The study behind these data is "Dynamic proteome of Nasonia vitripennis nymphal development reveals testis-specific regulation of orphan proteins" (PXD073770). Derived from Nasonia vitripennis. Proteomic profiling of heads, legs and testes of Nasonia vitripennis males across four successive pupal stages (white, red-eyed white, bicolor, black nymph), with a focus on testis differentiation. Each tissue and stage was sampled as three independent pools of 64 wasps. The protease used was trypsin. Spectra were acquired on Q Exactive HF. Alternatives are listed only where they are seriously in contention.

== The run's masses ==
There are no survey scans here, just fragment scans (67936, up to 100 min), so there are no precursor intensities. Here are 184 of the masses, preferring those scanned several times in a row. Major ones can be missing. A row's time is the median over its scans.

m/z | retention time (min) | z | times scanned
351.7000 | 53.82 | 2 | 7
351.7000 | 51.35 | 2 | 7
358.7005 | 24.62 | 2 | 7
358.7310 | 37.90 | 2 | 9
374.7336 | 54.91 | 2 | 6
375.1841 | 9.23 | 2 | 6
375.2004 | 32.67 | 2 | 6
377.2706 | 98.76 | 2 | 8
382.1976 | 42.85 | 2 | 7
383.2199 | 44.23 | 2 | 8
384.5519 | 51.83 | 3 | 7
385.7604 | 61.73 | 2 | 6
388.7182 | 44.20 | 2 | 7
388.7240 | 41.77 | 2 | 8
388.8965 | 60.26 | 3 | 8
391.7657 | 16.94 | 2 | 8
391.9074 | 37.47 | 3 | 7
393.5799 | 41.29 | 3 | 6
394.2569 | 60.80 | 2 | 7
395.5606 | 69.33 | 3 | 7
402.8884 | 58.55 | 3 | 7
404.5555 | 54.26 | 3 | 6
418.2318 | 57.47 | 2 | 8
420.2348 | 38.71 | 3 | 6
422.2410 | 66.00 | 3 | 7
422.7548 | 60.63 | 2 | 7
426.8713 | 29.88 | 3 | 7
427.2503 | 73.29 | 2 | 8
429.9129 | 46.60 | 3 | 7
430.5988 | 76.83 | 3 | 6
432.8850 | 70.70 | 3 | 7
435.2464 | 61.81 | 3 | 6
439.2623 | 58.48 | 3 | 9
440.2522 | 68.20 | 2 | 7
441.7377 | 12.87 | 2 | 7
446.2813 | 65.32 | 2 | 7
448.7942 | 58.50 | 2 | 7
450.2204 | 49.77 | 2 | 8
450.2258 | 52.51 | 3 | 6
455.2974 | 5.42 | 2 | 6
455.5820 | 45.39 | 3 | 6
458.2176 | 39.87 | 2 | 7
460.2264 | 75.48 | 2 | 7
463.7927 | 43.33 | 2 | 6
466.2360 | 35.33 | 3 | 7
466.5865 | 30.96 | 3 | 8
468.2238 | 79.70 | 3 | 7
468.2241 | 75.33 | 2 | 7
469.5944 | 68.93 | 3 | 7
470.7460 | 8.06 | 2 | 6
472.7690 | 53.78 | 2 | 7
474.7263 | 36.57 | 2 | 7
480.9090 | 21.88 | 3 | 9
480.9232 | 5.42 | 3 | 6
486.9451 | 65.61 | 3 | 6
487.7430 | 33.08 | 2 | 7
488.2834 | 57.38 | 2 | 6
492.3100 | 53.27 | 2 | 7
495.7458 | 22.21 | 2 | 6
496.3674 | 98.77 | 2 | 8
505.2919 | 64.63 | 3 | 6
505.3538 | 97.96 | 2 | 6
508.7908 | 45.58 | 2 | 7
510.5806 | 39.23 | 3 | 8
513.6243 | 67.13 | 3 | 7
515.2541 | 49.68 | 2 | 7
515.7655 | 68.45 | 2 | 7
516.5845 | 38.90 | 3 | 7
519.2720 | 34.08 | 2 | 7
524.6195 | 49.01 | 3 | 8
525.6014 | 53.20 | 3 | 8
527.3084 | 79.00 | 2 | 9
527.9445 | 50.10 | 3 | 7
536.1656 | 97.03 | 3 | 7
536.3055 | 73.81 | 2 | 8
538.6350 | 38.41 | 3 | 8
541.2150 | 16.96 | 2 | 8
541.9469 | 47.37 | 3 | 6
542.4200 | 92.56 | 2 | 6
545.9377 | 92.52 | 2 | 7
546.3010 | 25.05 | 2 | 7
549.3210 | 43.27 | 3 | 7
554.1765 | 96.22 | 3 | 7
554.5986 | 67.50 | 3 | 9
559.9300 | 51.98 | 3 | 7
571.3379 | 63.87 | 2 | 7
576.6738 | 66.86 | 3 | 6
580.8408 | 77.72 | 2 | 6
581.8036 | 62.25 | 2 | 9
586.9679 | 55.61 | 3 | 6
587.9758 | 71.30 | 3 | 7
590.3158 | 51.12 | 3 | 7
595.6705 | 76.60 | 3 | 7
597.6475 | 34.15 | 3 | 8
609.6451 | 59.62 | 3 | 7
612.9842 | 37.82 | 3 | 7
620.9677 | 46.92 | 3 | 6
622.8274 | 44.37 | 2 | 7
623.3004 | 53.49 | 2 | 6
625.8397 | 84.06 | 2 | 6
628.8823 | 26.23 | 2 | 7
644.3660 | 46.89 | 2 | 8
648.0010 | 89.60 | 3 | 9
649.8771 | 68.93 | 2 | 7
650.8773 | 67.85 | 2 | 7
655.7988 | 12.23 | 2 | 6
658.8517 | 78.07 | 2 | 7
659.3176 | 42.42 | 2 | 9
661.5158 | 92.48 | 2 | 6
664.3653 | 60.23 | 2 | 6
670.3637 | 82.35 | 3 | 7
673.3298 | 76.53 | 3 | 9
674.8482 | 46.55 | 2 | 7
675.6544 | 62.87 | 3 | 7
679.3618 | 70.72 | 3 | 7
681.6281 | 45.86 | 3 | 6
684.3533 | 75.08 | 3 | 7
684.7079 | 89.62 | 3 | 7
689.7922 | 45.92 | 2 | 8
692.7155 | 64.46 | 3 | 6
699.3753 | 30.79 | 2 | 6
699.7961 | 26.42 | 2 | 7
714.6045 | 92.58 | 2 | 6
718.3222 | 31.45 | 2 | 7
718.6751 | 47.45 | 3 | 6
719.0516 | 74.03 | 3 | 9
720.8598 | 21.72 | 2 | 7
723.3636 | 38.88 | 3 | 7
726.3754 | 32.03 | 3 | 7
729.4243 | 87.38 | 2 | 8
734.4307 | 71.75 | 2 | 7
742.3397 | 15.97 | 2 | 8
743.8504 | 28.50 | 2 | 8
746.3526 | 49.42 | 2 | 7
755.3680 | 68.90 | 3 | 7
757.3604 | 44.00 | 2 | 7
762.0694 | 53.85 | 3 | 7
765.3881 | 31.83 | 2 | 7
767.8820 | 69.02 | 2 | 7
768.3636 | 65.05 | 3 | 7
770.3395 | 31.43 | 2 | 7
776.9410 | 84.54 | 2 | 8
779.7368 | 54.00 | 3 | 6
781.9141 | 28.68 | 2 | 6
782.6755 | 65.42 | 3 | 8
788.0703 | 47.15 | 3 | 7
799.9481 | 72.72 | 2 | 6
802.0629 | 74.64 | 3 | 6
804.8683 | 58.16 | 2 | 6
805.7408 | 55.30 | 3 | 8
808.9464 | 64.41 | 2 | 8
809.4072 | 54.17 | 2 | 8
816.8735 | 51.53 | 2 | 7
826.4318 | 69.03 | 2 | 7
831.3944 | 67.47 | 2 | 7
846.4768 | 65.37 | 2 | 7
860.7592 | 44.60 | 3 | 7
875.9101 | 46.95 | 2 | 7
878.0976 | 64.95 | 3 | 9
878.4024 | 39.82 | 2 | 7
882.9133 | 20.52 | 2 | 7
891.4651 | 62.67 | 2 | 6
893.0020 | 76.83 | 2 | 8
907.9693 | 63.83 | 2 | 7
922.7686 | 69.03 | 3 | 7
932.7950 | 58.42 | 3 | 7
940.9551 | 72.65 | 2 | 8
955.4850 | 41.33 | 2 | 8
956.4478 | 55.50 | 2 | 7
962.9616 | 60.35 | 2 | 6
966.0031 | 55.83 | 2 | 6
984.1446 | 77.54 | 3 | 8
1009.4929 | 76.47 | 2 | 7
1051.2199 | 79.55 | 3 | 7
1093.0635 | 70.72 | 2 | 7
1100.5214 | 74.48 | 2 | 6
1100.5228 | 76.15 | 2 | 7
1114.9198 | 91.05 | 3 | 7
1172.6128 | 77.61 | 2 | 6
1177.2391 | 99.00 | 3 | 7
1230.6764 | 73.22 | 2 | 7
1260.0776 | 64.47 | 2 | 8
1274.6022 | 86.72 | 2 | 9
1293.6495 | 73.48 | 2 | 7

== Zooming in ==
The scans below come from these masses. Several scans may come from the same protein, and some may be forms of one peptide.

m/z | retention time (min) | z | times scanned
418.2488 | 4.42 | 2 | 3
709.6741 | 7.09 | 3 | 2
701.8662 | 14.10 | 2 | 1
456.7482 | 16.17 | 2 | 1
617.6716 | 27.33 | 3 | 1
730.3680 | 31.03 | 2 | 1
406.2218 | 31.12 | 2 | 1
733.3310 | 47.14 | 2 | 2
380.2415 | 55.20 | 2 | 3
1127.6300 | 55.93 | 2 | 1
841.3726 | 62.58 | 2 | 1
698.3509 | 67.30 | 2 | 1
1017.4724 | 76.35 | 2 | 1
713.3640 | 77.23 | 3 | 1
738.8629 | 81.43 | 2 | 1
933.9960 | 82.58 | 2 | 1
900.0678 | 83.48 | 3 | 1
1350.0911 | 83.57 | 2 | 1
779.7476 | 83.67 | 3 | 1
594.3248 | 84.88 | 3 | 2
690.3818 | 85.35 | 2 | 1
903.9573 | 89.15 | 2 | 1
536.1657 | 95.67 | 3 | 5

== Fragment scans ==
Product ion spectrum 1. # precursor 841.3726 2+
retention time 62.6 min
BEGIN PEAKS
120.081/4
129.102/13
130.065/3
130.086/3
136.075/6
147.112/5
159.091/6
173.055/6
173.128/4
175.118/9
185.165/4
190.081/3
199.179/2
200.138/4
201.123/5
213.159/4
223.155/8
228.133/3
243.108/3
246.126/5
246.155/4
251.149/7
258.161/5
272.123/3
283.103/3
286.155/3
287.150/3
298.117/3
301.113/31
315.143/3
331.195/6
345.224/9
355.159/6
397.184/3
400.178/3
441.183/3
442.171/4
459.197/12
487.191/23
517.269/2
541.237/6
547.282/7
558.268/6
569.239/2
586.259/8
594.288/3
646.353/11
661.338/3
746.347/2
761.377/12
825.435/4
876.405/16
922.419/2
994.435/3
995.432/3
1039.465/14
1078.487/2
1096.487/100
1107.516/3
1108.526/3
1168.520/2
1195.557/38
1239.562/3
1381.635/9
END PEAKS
Annotated peaks:
imm. Y	136.075
imm. W	159.091
b2	173.055
y1	175.118
y2	246.155
int(WV-CO)	258.161
b3-H2O	283.103
int(WV)	286.155
int(QW-CO)	287.150
b3	301.113
int(QW)	315.143
y3	345.224
a4	459.197
b4	487.191
y5	547.282
a5	558.268
b5-NH3	569.239
b5	586.259
y6	646.353
y13-H2O++	746.347
y7	761.377
y8	876.405
y9	1039.465
y10-H2O	1078.487
y10	1096.487
y11	1195.557
y12	1381.635
Proposed peptide: GDQWVGYDDVSDVAR
How sure: confident, 99%
Source protein: Chitinase (A0A7M7QHC3)

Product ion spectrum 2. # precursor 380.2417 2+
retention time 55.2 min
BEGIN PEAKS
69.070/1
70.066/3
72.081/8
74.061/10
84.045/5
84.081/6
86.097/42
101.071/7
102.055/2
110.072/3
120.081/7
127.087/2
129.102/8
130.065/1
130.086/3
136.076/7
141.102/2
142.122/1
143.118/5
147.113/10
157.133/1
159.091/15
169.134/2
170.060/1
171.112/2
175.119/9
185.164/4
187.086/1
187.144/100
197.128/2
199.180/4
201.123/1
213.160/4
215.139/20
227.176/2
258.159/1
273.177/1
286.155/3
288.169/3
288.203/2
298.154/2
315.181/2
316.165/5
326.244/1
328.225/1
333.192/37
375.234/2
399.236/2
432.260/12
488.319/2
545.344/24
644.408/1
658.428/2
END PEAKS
Annotated peaks:
a1	74.061
imm. L/I	86.097
int(GI-CO)	143.118
int(GI)	171.112
y1	175.119
a2	187.144
b2-H2O	197.128
int(IL-CO)	199.180
int(LS)	201.123
b2	215.139
int(IL)	227.176
y5++	273.177
y2	288.203
b3	328.225
y4	432.260
y5	545.344
y6	658.428
Proposed peptide: TILSGIR
How sure: probable, 95%
Source protein: Glucose-methanol-choline oxidoreductase N-terminal domain-containing protein (A0A7M7LLC5)

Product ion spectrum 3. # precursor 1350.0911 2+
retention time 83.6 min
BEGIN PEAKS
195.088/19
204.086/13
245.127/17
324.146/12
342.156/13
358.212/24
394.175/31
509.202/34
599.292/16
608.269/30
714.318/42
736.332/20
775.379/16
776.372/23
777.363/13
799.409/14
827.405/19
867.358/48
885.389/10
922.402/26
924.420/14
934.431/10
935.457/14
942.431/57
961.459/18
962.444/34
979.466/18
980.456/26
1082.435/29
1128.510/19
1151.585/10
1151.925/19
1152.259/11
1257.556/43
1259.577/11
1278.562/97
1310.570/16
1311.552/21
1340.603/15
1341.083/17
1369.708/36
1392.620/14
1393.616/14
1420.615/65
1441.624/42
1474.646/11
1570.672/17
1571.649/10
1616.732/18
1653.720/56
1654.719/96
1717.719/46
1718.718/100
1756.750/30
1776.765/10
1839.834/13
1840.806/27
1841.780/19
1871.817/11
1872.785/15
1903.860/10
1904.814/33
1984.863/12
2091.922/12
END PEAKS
Annotated peaks:
b2	195.088
b3-H2O	324.146
b3	342.156
y3	394.175
y4	509.202
b6	599.292
y5	608.269
b7	714.318
y6	736.332
a8	799.409
b8	827.405
y7	922.402
b9-H2O	924.420
b9	942.431
y8	1082.435
b10	1128.510
b11	1257.556
y10	1278.562
prec-NH3++	1341.083
a12	1392.620
a12 isotope	1393.616
b12	1420.615
y11	1441.624
y12	1570.672
b14	1616.732
y13	1756.750
b15	1776.765
y15	1984.863
Proposed peptide: HGFSGLDLDWEYPVC(+57.02)WQVDC(+57.02)SK selected as M+1
How sure: confident, 99%
Source protein: Chitinase (A0A7M7QHC3)

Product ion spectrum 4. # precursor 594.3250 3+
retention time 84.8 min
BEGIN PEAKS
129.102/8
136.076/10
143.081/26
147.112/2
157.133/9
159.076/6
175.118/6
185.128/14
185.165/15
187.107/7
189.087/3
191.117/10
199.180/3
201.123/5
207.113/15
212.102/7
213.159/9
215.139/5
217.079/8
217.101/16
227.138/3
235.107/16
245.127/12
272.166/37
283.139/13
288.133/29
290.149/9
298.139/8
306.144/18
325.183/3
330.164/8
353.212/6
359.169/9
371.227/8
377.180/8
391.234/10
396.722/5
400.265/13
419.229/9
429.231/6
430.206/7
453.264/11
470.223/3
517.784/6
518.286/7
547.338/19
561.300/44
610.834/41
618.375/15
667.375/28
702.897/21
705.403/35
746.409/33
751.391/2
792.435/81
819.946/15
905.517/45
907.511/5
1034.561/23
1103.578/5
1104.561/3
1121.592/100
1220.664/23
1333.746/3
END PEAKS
Annotated peaks:
b2	143.081
int(AL-CO)	157.133
int(SA)	159.076
y1	175.118
int(AL)	185.128
int(LV-CO)	185.165
int(VS)	187.107
int(LS)	201.123
int(FS-CO)	207.113
int(LV)	213.159
int(FS)	235.107
int(AFS-H2O)	288.133
b3	290.149
int(AFS)	306.144
int(SEL)	330.164
b4-H2O	359.169
int(SALV)	371.227
b4	377.180
y7++	396.722
y3	400.265
int(FSAL)	419.229
int(LVSE)	429.231
b5-H2O	430.206
y8++	453.264
y9++	517.784
y9++ isotope	518.286
y4	547.338
b6	561.300
y11++	610.834
y5	618.375
y12++	667.375
y13++	702.897
y6	705.403
y14++	746.409
y7	792.435
y15++	819.946
y8	905.517
y9	1034.561
y10-H2O	1103.578
y10-NH3	1104.561
y10	1121.592
y11	1220.664
y12	1333.746
Proposed peptide: AAFSALVSELSSAFKPR
How sure: confident, 99%
Source protein: Chitinase (A0A7M7QHC3)

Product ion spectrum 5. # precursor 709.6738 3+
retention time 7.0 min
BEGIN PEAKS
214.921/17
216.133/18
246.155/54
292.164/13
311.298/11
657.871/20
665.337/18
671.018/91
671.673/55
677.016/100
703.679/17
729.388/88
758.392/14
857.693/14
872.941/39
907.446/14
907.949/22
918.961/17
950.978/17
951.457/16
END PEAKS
Annotated peaks: no assignments
Proposed peptide: not identified

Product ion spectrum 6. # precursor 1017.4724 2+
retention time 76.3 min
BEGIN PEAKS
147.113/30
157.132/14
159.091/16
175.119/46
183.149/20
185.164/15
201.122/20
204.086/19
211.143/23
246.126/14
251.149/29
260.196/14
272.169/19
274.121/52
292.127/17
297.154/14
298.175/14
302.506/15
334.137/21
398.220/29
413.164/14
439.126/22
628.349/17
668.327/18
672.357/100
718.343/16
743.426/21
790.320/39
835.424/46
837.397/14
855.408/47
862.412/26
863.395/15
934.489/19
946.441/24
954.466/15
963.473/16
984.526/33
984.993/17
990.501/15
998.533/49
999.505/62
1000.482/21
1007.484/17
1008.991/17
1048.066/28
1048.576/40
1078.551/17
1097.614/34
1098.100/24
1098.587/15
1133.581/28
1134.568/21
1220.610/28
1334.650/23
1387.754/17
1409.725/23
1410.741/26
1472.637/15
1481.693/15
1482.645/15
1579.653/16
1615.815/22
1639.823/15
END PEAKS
Annotated peaks:
y1	147.113
a2	246.126
y2	260.196
b2	274.121
int(PADE)	413.164
int(C(+57.02)YD)	439.126
y6	672.357
y7	835.424
y8-NH3	946.441
y8	963.473
y10	1133.581
y11	1220.610
y12	1334.650
Proposed peptide: IC(+57.02)YDFNSGLQYPADELK selected as M+1
How sure: confident, 99%
Source protein: NAD(+) kinase (100119584, A0A7M7LUD0)

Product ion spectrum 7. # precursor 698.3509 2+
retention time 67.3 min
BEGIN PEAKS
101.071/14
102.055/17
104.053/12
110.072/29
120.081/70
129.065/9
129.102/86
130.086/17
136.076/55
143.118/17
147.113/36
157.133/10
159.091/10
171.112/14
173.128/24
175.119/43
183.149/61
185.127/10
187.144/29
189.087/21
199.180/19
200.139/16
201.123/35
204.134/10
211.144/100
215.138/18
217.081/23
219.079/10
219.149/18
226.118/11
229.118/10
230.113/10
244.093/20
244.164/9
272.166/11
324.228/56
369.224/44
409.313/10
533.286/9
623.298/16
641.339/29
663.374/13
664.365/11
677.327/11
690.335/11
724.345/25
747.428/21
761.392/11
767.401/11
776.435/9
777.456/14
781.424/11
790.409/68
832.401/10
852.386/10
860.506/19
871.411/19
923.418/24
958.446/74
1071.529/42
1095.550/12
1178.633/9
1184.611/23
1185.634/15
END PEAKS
Annotated peaks:
imm. E	102.055
imm. F	120.081
imm. Y	136.076
y1	175.119
y6	790.409
Proposed peptide: YTNNIPEIFER
How sure: possible, 60%
Could also be: SLASLADAEFSQR selected as M+1, unlikely, 5%; none of these, unlikely, 35%
The evidence is split between these peptides.
Source protein: NAD(+) kinase (100119584, A0A7M7LUD0), if the peptide is right

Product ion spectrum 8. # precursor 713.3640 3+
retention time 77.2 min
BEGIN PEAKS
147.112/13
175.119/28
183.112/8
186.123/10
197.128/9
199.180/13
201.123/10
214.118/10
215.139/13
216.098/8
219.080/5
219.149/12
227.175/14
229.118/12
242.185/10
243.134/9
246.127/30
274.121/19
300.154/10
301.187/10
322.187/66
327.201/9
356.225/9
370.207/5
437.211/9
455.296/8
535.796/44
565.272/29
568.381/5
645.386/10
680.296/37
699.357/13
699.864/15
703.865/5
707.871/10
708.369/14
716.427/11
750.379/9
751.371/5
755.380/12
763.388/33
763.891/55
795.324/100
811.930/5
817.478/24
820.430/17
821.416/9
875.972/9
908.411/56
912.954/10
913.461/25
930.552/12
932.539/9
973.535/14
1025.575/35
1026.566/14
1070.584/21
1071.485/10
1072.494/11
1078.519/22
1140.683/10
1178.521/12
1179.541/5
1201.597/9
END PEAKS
Annotated peaks:
y1	147.112
b2	216.098
y2-H2O	242.185
y6	645.386
y7	716.427
y8	817.478
y9	930.552
y11	1140.683
Proposed peptide: NTC(+57.02)NC(+57.02)GKYPLLTALTNGLK
How sure: probable, 90%
Source protein: Chitinase (A0A7M7QHC3)

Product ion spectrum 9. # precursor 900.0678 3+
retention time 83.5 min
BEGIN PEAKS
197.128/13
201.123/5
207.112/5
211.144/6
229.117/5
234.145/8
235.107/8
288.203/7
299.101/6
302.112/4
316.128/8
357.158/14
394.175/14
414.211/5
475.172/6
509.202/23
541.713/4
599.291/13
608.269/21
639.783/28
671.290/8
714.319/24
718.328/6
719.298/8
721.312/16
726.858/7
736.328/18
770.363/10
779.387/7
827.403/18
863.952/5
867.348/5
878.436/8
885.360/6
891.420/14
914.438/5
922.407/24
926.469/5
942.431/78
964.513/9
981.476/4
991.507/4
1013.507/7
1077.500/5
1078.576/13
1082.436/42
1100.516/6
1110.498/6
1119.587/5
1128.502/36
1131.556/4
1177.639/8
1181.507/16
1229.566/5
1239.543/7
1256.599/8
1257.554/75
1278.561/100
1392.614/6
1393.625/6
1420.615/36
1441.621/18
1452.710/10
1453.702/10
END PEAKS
Annotated peaks:
int(PV)	197.128
int(LD-CO)	201.123
int(FS-CO)	207.112
int(LD)	229.117
y2	234.145
int(FS)	235.107
int(DW)	302.112
int(WE)	316.128
int(PVC(+57.02))	357.158
y3	394.175
int(WQV)	414.211
int(C(+57.02)WQ)	475.172
y4	509.202
b6	599.291
y5	608.269
y10++	639.783
b7	714.319
y6-NH3	719.298
y11++	721.312
y6	736.328
int(PVC(+57.02)WQV)	770.363
b8	827.403
a9	914.438
y7	922.407
b9	942.431
y8	1082.436
a10	1100.516
b10-H2O	1110.498
b10	1128.502
y9	1181.507
b11-H2O	1239.543
b11	1257.554
y10	1278.561
a12	1392.614
a12 isotope	1393.625
b12	1420.615
y11	1441.621
Proposed peptide: HGFSGLDLDWEYPVC(+57.02)WQVDC(+57.02)SK
How sure: probable, 90%
Source protein: Chitinase (A0A7M7QHC3)

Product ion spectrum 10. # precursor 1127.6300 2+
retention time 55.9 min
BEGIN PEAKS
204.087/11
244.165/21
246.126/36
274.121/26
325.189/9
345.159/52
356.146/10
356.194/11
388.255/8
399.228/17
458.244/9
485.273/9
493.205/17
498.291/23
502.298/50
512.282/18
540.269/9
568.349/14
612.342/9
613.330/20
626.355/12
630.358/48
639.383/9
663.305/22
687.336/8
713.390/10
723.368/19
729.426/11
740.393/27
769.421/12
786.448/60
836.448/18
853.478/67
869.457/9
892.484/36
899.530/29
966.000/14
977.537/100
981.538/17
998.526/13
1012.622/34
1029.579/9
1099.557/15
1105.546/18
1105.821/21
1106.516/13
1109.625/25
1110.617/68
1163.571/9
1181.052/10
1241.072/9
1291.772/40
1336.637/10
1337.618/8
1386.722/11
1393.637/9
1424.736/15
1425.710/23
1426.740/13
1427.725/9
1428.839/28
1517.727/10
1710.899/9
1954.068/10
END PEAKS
Annotated peaks: no assignments
Proposed peptide: unknown

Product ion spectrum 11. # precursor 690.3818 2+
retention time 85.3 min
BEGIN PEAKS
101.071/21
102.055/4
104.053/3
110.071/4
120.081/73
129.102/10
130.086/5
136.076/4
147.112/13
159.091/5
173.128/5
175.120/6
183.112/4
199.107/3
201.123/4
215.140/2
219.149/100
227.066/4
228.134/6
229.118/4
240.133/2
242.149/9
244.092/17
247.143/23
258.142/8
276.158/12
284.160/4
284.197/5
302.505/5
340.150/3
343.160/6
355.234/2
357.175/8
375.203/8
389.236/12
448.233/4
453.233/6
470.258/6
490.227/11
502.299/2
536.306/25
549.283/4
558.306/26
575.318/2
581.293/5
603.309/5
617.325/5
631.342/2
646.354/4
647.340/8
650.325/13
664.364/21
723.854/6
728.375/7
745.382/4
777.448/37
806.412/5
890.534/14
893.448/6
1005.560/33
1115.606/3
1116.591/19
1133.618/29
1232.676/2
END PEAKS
Annotated peaks:
imm. Q	101.071
imm. E	102.055
imm. F	120.081
y1-H2O	129.102
y1-NH3	130.086
y1	147.112
int(DI-CO)	201.123
a2	219.149
int(VQ)	228.134
int(DI)	229.118
int(LQ)	242.149
int(QD)	244.092
b2	247.143
y2-H2O	258.142
y2	276.158
int(VQD)	343.160
int(ILQ)	355.234
int(QDI)	357.175
b3	375.203
y3	389.236
int(QDIL)	470.258
b4	490.227
int(ILQF)	502.299
y4	536.306
y9-H2O++	558.306
a5	575.318
b5	603.309
y5-H2O	646.354
y5-NH3	647.340
y5	664.364
y6	777.448
y7	890.534
y8	1005.560
y9-H2O	1115.606
y9-NH3	1116.591
y9	1133.618
y10	1232.676
Proposed peptide: FVQDILQFIEK
How sure: confident, 99%
Source protein: Chitinase (A0A7M7QHC3)

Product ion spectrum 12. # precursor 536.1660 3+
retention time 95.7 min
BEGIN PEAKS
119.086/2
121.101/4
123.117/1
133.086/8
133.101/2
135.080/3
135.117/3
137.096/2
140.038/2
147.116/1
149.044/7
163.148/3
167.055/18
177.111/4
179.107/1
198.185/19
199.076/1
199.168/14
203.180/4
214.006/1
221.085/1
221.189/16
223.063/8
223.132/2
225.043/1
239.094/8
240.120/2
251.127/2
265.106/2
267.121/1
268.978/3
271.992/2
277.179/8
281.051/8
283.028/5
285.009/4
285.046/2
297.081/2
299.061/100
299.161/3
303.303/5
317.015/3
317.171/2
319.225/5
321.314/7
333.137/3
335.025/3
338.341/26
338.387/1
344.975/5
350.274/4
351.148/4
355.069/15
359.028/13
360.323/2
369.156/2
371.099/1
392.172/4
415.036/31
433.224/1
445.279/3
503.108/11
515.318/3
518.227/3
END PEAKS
Annotated peaks: no assignments
Proposed peptide: unassigned

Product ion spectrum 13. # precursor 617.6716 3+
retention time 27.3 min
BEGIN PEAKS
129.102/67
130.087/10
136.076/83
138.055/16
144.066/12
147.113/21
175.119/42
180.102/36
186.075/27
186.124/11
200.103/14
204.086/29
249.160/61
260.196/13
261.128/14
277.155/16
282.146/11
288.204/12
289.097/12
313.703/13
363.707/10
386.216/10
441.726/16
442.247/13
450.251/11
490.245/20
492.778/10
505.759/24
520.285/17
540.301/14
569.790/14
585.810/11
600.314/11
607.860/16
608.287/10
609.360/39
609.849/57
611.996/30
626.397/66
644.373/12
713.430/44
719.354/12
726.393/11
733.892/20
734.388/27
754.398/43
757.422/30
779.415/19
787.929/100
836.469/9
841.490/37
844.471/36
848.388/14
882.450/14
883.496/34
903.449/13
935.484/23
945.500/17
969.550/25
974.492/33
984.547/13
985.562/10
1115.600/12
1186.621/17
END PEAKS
Annotated peaks:
imm. Y	136.076
y1	175.119
a2	249.160
b2	277.155
y2	288.204
y5++	313.703
b8++	505.759
b4	520.285
y9-H2O++	540.301
b9++	569.790
b5-NH3	600.314
prec-NH3+++	611.996
y5	626.397
y6	713.430
b6	754.398
y13-NH3++	779.415
y13++	787.929
y7	841.490
y14++	844.471
b7	882.450
y8	969.550
Proposed peptide: YLSRPHQQQSPQLLR
How sure: confident, 99%
Source protein: Sodium-coupled monocarboxylate transporter 1 (100121489, A0A7M7GA30)

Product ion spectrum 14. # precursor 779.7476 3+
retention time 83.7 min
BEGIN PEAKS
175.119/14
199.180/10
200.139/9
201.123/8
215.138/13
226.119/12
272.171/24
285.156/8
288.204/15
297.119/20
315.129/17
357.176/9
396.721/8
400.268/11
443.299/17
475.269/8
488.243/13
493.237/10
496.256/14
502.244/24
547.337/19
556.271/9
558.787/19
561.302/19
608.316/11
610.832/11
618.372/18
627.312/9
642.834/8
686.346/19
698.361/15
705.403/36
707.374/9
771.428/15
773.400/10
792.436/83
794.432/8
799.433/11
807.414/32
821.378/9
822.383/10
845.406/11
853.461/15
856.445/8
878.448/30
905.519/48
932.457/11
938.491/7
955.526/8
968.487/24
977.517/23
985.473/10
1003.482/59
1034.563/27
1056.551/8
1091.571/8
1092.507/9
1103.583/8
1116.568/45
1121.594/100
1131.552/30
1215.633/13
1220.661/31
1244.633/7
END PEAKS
Annotated peaks:
y1	175.119
int(KA)	200.139
int(LS)	201.123
b3	226.119
y2	272.171
y7++	396.721
y3	400.268
b11-H2O++	493.237
b11++	502.244
y4	547.337
b6	556.271
b12++	558.787
y10++	561.302
b13++	608.316
y11++	610.832
y5	618.372
b7	627.312
b14-H2O++	642.834
y6	705.403
y7	792.436
b17-H2O++	807.414
b9	845.406
y8	905.519
b11-H2O	985.473
b11	1003.482
y9	1034.563
y21++	1091.571
y10-H2O	1103.583
b12	1116.568
y10	1121.594
b13	1215.633
y11	1220.661
Proposed peptide: GPASDKAAFSALVSELSSAFKPR selected as M+1
How sure: confident, 99%
Source protein: Chitinase (A0A7M7QHC3)

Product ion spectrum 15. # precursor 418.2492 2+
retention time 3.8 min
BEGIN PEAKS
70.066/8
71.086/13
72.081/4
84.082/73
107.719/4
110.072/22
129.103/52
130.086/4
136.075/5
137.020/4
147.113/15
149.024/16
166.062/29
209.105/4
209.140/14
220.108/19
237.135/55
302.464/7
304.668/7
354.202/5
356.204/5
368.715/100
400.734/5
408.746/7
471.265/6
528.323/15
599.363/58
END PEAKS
Annotated peaks:
imm. P	70.066
imm. V	72.081
imm. K-NH3	84.082
imm. H	110.072
y1-H2O	129.103
y1-NH3	130.086
y1	147.113
int(HA)	209.105
a2	209.140
b2	237.135
int(AQR)	356.204
y6++	368.715
y4	528.323
y5	599.363
Proposed peptide: VHAQRPK
How sure: probable, 85%
Could also be: none of these, unlikely, 15%
Source protein: Multidrug resistance-associated protein lethal(2)03659 (A0A7M7TD39)

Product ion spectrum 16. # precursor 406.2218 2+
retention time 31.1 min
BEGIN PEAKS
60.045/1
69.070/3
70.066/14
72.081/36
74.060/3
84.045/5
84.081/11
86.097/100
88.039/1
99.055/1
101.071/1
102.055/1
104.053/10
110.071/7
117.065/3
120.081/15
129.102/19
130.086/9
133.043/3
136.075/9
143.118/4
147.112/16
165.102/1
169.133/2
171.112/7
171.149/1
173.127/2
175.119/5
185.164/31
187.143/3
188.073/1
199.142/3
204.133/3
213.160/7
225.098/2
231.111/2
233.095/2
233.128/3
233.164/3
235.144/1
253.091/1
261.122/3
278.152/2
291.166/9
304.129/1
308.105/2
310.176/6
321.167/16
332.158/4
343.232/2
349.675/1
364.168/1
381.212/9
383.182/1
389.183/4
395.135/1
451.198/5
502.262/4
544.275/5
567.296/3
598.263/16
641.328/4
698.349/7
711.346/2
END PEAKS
Annotated peaks:
imm. P	70.066
imm. K-NH3	84.081
imm. L/I	86.097
y1-H2O	129.102
y1-NH3	130.086
imm. Y	136.075
a2	143.118
y1	147.112
b2	171.112
int(PY-CO)	233.128
int(PY)	261.122
y2	310.176
y5++	321.167
int(PYA)	332.158
y6++	349.675
y3	381.212
int(GPYA)	389.183
b5	502.262
y4	544.275
y5	641.328
y6	698.349
Proposed peptide: IGPYAYK
How sure: confident, 99%
Source protein: Chitinase (A0A7M7QHC3)
Apparently also in the isolation window: VLFC(+57.02)SGK (2+), giving y2 204.133, b2 213.160, y3 291.166, y4 451.198, y5 598.263, y6 711.346

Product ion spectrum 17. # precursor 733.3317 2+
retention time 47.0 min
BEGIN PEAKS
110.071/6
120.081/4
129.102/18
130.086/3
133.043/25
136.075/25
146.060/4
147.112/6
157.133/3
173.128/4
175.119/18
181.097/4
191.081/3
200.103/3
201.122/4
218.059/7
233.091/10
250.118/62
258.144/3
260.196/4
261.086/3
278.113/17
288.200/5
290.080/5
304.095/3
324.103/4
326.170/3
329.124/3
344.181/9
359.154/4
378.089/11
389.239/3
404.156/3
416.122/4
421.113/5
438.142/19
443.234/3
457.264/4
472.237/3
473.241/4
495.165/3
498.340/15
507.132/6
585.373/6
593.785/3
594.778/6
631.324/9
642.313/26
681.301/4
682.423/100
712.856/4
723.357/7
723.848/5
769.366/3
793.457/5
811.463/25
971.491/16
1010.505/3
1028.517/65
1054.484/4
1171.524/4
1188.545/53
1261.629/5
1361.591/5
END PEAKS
Annotated peaks:
imm. C(cam)	133.043
imm. Y	136.075
y1	175.119
int(C(+57.02)G)	218.059
a2	250.118
b2-NH3	261.086
b2	278.113
y2	288.200
int(C(+57.02)E)	290.080
int(YC(+57.02))	324.103
int(C(+57.02)GC(+57.02))	378.089
b3-NH3	421.113
b3	438.142
b4	495.165
y4	498.340
int(C(+57.02)GC(+57.02)E)	507.132
y5	585.373
y10++	594.778
y6	682.423
y7-H2O	793.457
y7	811.463
y8	971.491
y9-H2O	1010.505
y9	1028.517
y10-NH3	1171.524
y10	1188.545
Proposed peptide: NYC(+57.02)GC(+57.02)EPSPLLR
How sure: confident, 99%
Source protein: Chitinase (A0A7M7QHC3)

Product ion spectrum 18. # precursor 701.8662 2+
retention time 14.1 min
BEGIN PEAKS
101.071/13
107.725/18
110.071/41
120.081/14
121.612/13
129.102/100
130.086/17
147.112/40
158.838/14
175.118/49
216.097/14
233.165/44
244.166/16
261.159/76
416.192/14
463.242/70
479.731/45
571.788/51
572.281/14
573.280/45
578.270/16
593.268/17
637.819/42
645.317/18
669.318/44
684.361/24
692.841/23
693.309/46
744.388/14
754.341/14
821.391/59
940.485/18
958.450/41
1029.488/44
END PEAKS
Annotated peaks:
imm. H	110.071
imm. F	120.081
y1-H2O	129.102
y1-NH3	130.086
y1	147.112
a2	233.165
b2	261.159
y3	463.242
y7++	479.731
y9++	571.788
y4	578.270
y10++	645.317
y6	821.391
b8	940.485
y7	958.450
y8	1029.488
Proposed peptide: LFIAHKDDC(+57.02)RK
How sure: confident, 99%
Source protein: Chitinase (A0A7M7QHC3)

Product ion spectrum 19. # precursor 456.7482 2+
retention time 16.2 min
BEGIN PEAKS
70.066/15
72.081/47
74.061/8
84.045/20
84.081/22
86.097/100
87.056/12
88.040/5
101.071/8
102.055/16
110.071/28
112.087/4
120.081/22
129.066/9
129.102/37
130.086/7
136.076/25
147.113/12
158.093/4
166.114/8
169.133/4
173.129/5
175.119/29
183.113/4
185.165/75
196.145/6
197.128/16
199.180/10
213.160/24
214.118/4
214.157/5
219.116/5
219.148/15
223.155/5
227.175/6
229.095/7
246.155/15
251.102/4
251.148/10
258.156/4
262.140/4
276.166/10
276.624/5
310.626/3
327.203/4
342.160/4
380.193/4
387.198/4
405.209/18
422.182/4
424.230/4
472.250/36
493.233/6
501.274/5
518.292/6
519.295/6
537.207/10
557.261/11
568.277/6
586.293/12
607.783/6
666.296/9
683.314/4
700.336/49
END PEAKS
Annotated peaks:
imm. P	70.066
imm. V	72.081
imm. E-H2O	84.045
imm. L/I	86.097
imm. N	87.056
imm. E	102.055
imm. R-NH3	112.087
y1-NH3	158.093
y1	175.119
a2	185.165
b2	213.160
int(VN)	214.118
int(NN)	229.095
y2	246.155
b3	327.203
y6-NH3++	342.160
y4	472.250
y5	586.293
y6-NH3	683.314
y6	700.336
Proposed peptide: LVNNPEAR
How sure: confident, 99%
Source protein: Chitinase (A0A7M7QHC3)

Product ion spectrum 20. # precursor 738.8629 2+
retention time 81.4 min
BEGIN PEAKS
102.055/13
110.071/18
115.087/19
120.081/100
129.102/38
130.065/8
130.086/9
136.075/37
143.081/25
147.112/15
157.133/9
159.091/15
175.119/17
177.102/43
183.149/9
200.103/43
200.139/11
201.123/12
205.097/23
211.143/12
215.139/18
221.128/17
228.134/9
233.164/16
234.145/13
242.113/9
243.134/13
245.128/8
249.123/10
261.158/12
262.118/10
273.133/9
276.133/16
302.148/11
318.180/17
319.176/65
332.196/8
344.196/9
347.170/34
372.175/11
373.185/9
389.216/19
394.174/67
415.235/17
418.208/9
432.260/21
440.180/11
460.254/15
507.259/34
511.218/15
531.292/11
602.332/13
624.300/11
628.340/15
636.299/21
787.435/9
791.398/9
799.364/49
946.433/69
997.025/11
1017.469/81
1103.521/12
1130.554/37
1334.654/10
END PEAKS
Annotated peaks:
imm. E	102.055
a2	115.087
imm. F	120.081
y1-H2O	129.102
y1-NH3	130.086
imm. Y	136.075
b2	143.081
y1	147.112
int(GF-CO)	177.102
b3	200.103
int(GF)	205.097
int(EI-CO)	215.139
int(FL-CO)	233.164
y2	234.145
int(EI)	243.134
int(FL)	261.158
int(AGF)	276.133
int(GFL)	318.180
a4	319.176
int(FLA)	332.196
b4	347.170
int(AGFL)	389.216
y3	394.174
a5	432.260
int(FYE)	440.180
b5	460.254
y4	507.259
int(AFYE)	511.218
b6	531.292
y5	636.299
y6	799.364
y7	946.433
y8	1017.469
y9	1130.554
y11	1334.654
Proposed peptide: AAGFLAFYEIC(+57.02)SK
How sure: confident, 99%
Source protein: Chitinase (A0A7M7QHC3)

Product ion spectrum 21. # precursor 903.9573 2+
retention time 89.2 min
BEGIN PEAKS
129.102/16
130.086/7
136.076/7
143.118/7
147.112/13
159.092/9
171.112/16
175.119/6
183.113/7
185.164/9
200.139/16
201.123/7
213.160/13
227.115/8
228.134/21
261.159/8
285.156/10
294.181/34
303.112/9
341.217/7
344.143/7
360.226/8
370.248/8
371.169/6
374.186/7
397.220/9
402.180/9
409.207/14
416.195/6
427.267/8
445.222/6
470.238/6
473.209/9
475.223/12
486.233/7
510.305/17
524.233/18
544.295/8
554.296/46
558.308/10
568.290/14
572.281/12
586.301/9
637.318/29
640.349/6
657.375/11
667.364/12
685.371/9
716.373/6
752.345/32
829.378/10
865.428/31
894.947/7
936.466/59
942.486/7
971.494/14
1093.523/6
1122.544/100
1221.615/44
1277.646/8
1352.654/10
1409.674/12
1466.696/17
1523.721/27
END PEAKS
Annotated peaks:
y1-H2O	129.102
y1-NH3	130.086
a2	143.118
y1	147.112
imm. W	159.092
b2	171.112
int(GLG)	228.134
int(GLGG)	285.156
y2	294.181
int(GGGM)	303.112
b4	341.217
int(DLD)	344.143
y3	409.207
int(WALD)	486.233
y4	524.233
a7	558.308
b7-H2O	568.290
b7	586.301
y5	637.318
a8	657.375
b8-H2O	667.364
b8	685.371
y6	752.345
y7	865.428
prec-H2O++	894.947
y8	936.466
b10	942.486
y9	1122.544
y10	1221.615
y11	1352.654
y12	1409.674
y13	1466.696
y14	1523.721
Proposed peptide: LGLGGGMVWALDLDDFK
How sure: confident, 99%
Source protein: Chitinase (A0A7M7QHC3)

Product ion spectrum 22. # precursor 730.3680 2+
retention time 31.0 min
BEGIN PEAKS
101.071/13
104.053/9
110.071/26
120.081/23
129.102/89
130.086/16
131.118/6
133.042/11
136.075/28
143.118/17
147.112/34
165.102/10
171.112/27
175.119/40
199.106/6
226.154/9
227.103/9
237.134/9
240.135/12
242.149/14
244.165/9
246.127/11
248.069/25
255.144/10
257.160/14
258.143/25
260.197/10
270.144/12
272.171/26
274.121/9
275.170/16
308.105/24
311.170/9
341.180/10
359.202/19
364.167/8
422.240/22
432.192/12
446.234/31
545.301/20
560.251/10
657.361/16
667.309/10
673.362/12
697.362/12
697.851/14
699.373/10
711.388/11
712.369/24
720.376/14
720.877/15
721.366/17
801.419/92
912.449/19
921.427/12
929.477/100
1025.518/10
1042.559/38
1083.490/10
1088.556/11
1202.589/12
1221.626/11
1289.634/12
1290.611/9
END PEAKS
Annotated peaks:
imm. Q	101.071
imm. C(cam)	133.042
a2	143.118
b2	171.112
y1	175.119
b3-H2O	240.135
int(LQ)	242.149
int(C(+57.02)L-CO)	246.127
int(SC(+57.02))	248.069
y2-NH3	255.144
b3	258.143
y2	272.171
int(C(+57.02)L)	274.121
y3	359.202
int(ASC(+57.02)L)	432.192
y4	446.234
y5	545.301
y6	673.362
y7-H2O	712.369
prec-H2O++	721.366
y8	801.419
y9-NH3	912.449
y9	929.477
y10	1042.559
y11	1202.589
y12	1289.634
Proposed peptide: VASC(+57.02)LQAGQVSSPR
How sure: confident, 99%
Source protein: non-specific serine/threonine protein kinase (A0A7M7QNT8)

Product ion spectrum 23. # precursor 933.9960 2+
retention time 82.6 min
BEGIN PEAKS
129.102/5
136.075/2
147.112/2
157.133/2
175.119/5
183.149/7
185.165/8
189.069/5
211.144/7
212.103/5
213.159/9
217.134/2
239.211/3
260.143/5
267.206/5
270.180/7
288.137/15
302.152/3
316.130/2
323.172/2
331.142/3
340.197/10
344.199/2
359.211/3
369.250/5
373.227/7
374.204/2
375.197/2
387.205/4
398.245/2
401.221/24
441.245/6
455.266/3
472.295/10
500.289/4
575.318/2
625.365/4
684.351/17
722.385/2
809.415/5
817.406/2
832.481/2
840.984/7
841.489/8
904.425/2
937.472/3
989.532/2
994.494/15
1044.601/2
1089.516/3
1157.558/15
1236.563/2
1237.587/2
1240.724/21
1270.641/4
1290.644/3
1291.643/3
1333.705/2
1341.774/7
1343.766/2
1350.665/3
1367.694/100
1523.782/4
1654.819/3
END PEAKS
Annotated peaks:
imm. Y	136.075
y1	175.119
int(PL-CO)	183.149
a2	185.165
int(MG)	189.069
int(PL)	211.144
b2	213.159
int(VMG)	288.137
b3	344.199
a4	373.227
int(PLY)	374.204
y3	375.197
int(VMGV)	387.205
b4	401.221
a5	472.295
b5	500.289
y5	575.318
y12++	684.351
y6	722.385
y7	809.415
y8	937.472
y9	994.494
y10	1157.558
y11	1270.641
y12-NH3	1350.665
y12	1367.694
y14	1523.782
y15	1654.819
Proposed peptide: LVMGVPLYGQSFSLAER
How sure: confident, 99%
Source protein: Chitinase (A0A7M7QHC3)

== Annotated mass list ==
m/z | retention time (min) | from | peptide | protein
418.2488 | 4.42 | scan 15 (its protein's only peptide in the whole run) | VHAQRPK | Multidrug resistance-associated protein lethal(2)03659 (A0A7M7TD39) (rests on one peptide)
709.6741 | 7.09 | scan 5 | unknown | -
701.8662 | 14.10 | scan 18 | LFIAHKDDC(+57.02)RK | Chitinase (A0A7M7QHC3)
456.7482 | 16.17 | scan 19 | LVNNPEAR | Chitinase (A0A7M7QHC3)
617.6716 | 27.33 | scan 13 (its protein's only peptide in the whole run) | YLSRPHQQQSPQLLR | Sodium-coupled monocarboxylate transporter 1 (A0A7M7GA30) (rests on one peptide)
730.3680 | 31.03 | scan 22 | VASC(+57.02)LQAGQVSSPR | non-specific serine/threonine protein kinase (A0A7M7QNT8)
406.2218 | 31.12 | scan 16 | IGPYAYK | Chitinase (A0A7M7QHC3)
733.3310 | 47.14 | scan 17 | NYC(+57.02)GC(+57.02)EPSPLLR | Chitinase (A0A7M7QHC3)
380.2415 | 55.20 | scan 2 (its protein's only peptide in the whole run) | TILSGIR | Glucose-methanol-choline oxidoreductase N-terminal domain-containing protein (A0A7M7LLC5) (rests on one peptide)
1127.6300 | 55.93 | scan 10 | unknown | -
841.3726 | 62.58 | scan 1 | GDQWVGYDDVSDVAR | Chitinase (A0A7M7QHC3)
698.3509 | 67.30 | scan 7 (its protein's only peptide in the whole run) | YTNNIPEIFER (uncertain) | NAD(+) kinase (A0A7M7LUD0), if the peptide is right (rests on one peptide)
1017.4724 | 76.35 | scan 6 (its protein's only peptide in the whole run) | IC(+57.02)YDFNSGLQYPADELK selected as M+1 | NAD(+) kinase (A0A7M7LUD0) (rests on one peptide)
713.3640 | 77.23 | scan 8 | NTC(+57.02)NC(+57.02)GKYPLLTALTNGLK | Chitinase (A0A7M7QHC3)
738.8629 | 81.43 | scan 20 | AAGFLAFYEIC(+57.02)SK | Chitinase (A0A7M7QHC3)
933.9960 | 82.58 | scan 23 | LVMGVPLYGQSFSLAER | Chitinase (A0A7M7QHC3)
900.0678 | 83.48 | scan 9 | HGFSGLDLDWEYPVC(+57.02)WQVDC(+57.02)SK | Chitinase (A0A7M7QHC3)
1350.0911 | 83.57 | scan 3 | HGFSGLDLDWEYPVC(+57.02)WQVDC(+57.02)SK selected as M+1 | Chitinase (A0A7M7QHC3)
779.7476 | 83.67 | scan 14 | GPASDKAAFSALVSELSSAFKPR selected as M+1 | Chitinase (A0A7M7QHC3)
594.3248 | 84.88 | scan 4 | AAFSALVSELSSAFKPR | Chitinase (A0A7M7QHC3)
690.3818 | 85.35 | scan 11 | FVQDILQFIEK | Chitinase (A0A7M7QHC3)
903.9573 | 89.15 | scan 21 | LGLGGGMVWALDLDDFK | Chitinase (A0A7M7QHC3)
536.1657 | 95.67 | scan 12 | unknown | -

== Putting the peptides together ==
- Scans 1, 3, 4, 8, 9, 11, 14, 16, 17, 18, 19, 20, 21 and 23: 13 peptides of Chitinase (A0A7M7QHC3). These scans cover residues 1631-1647, 1696-1702, 1725-1753, 1840-1850, 2035-2042, 2045-2100, 2219-2231, 2254-2268 and 2293-2311 of its 2321 residues.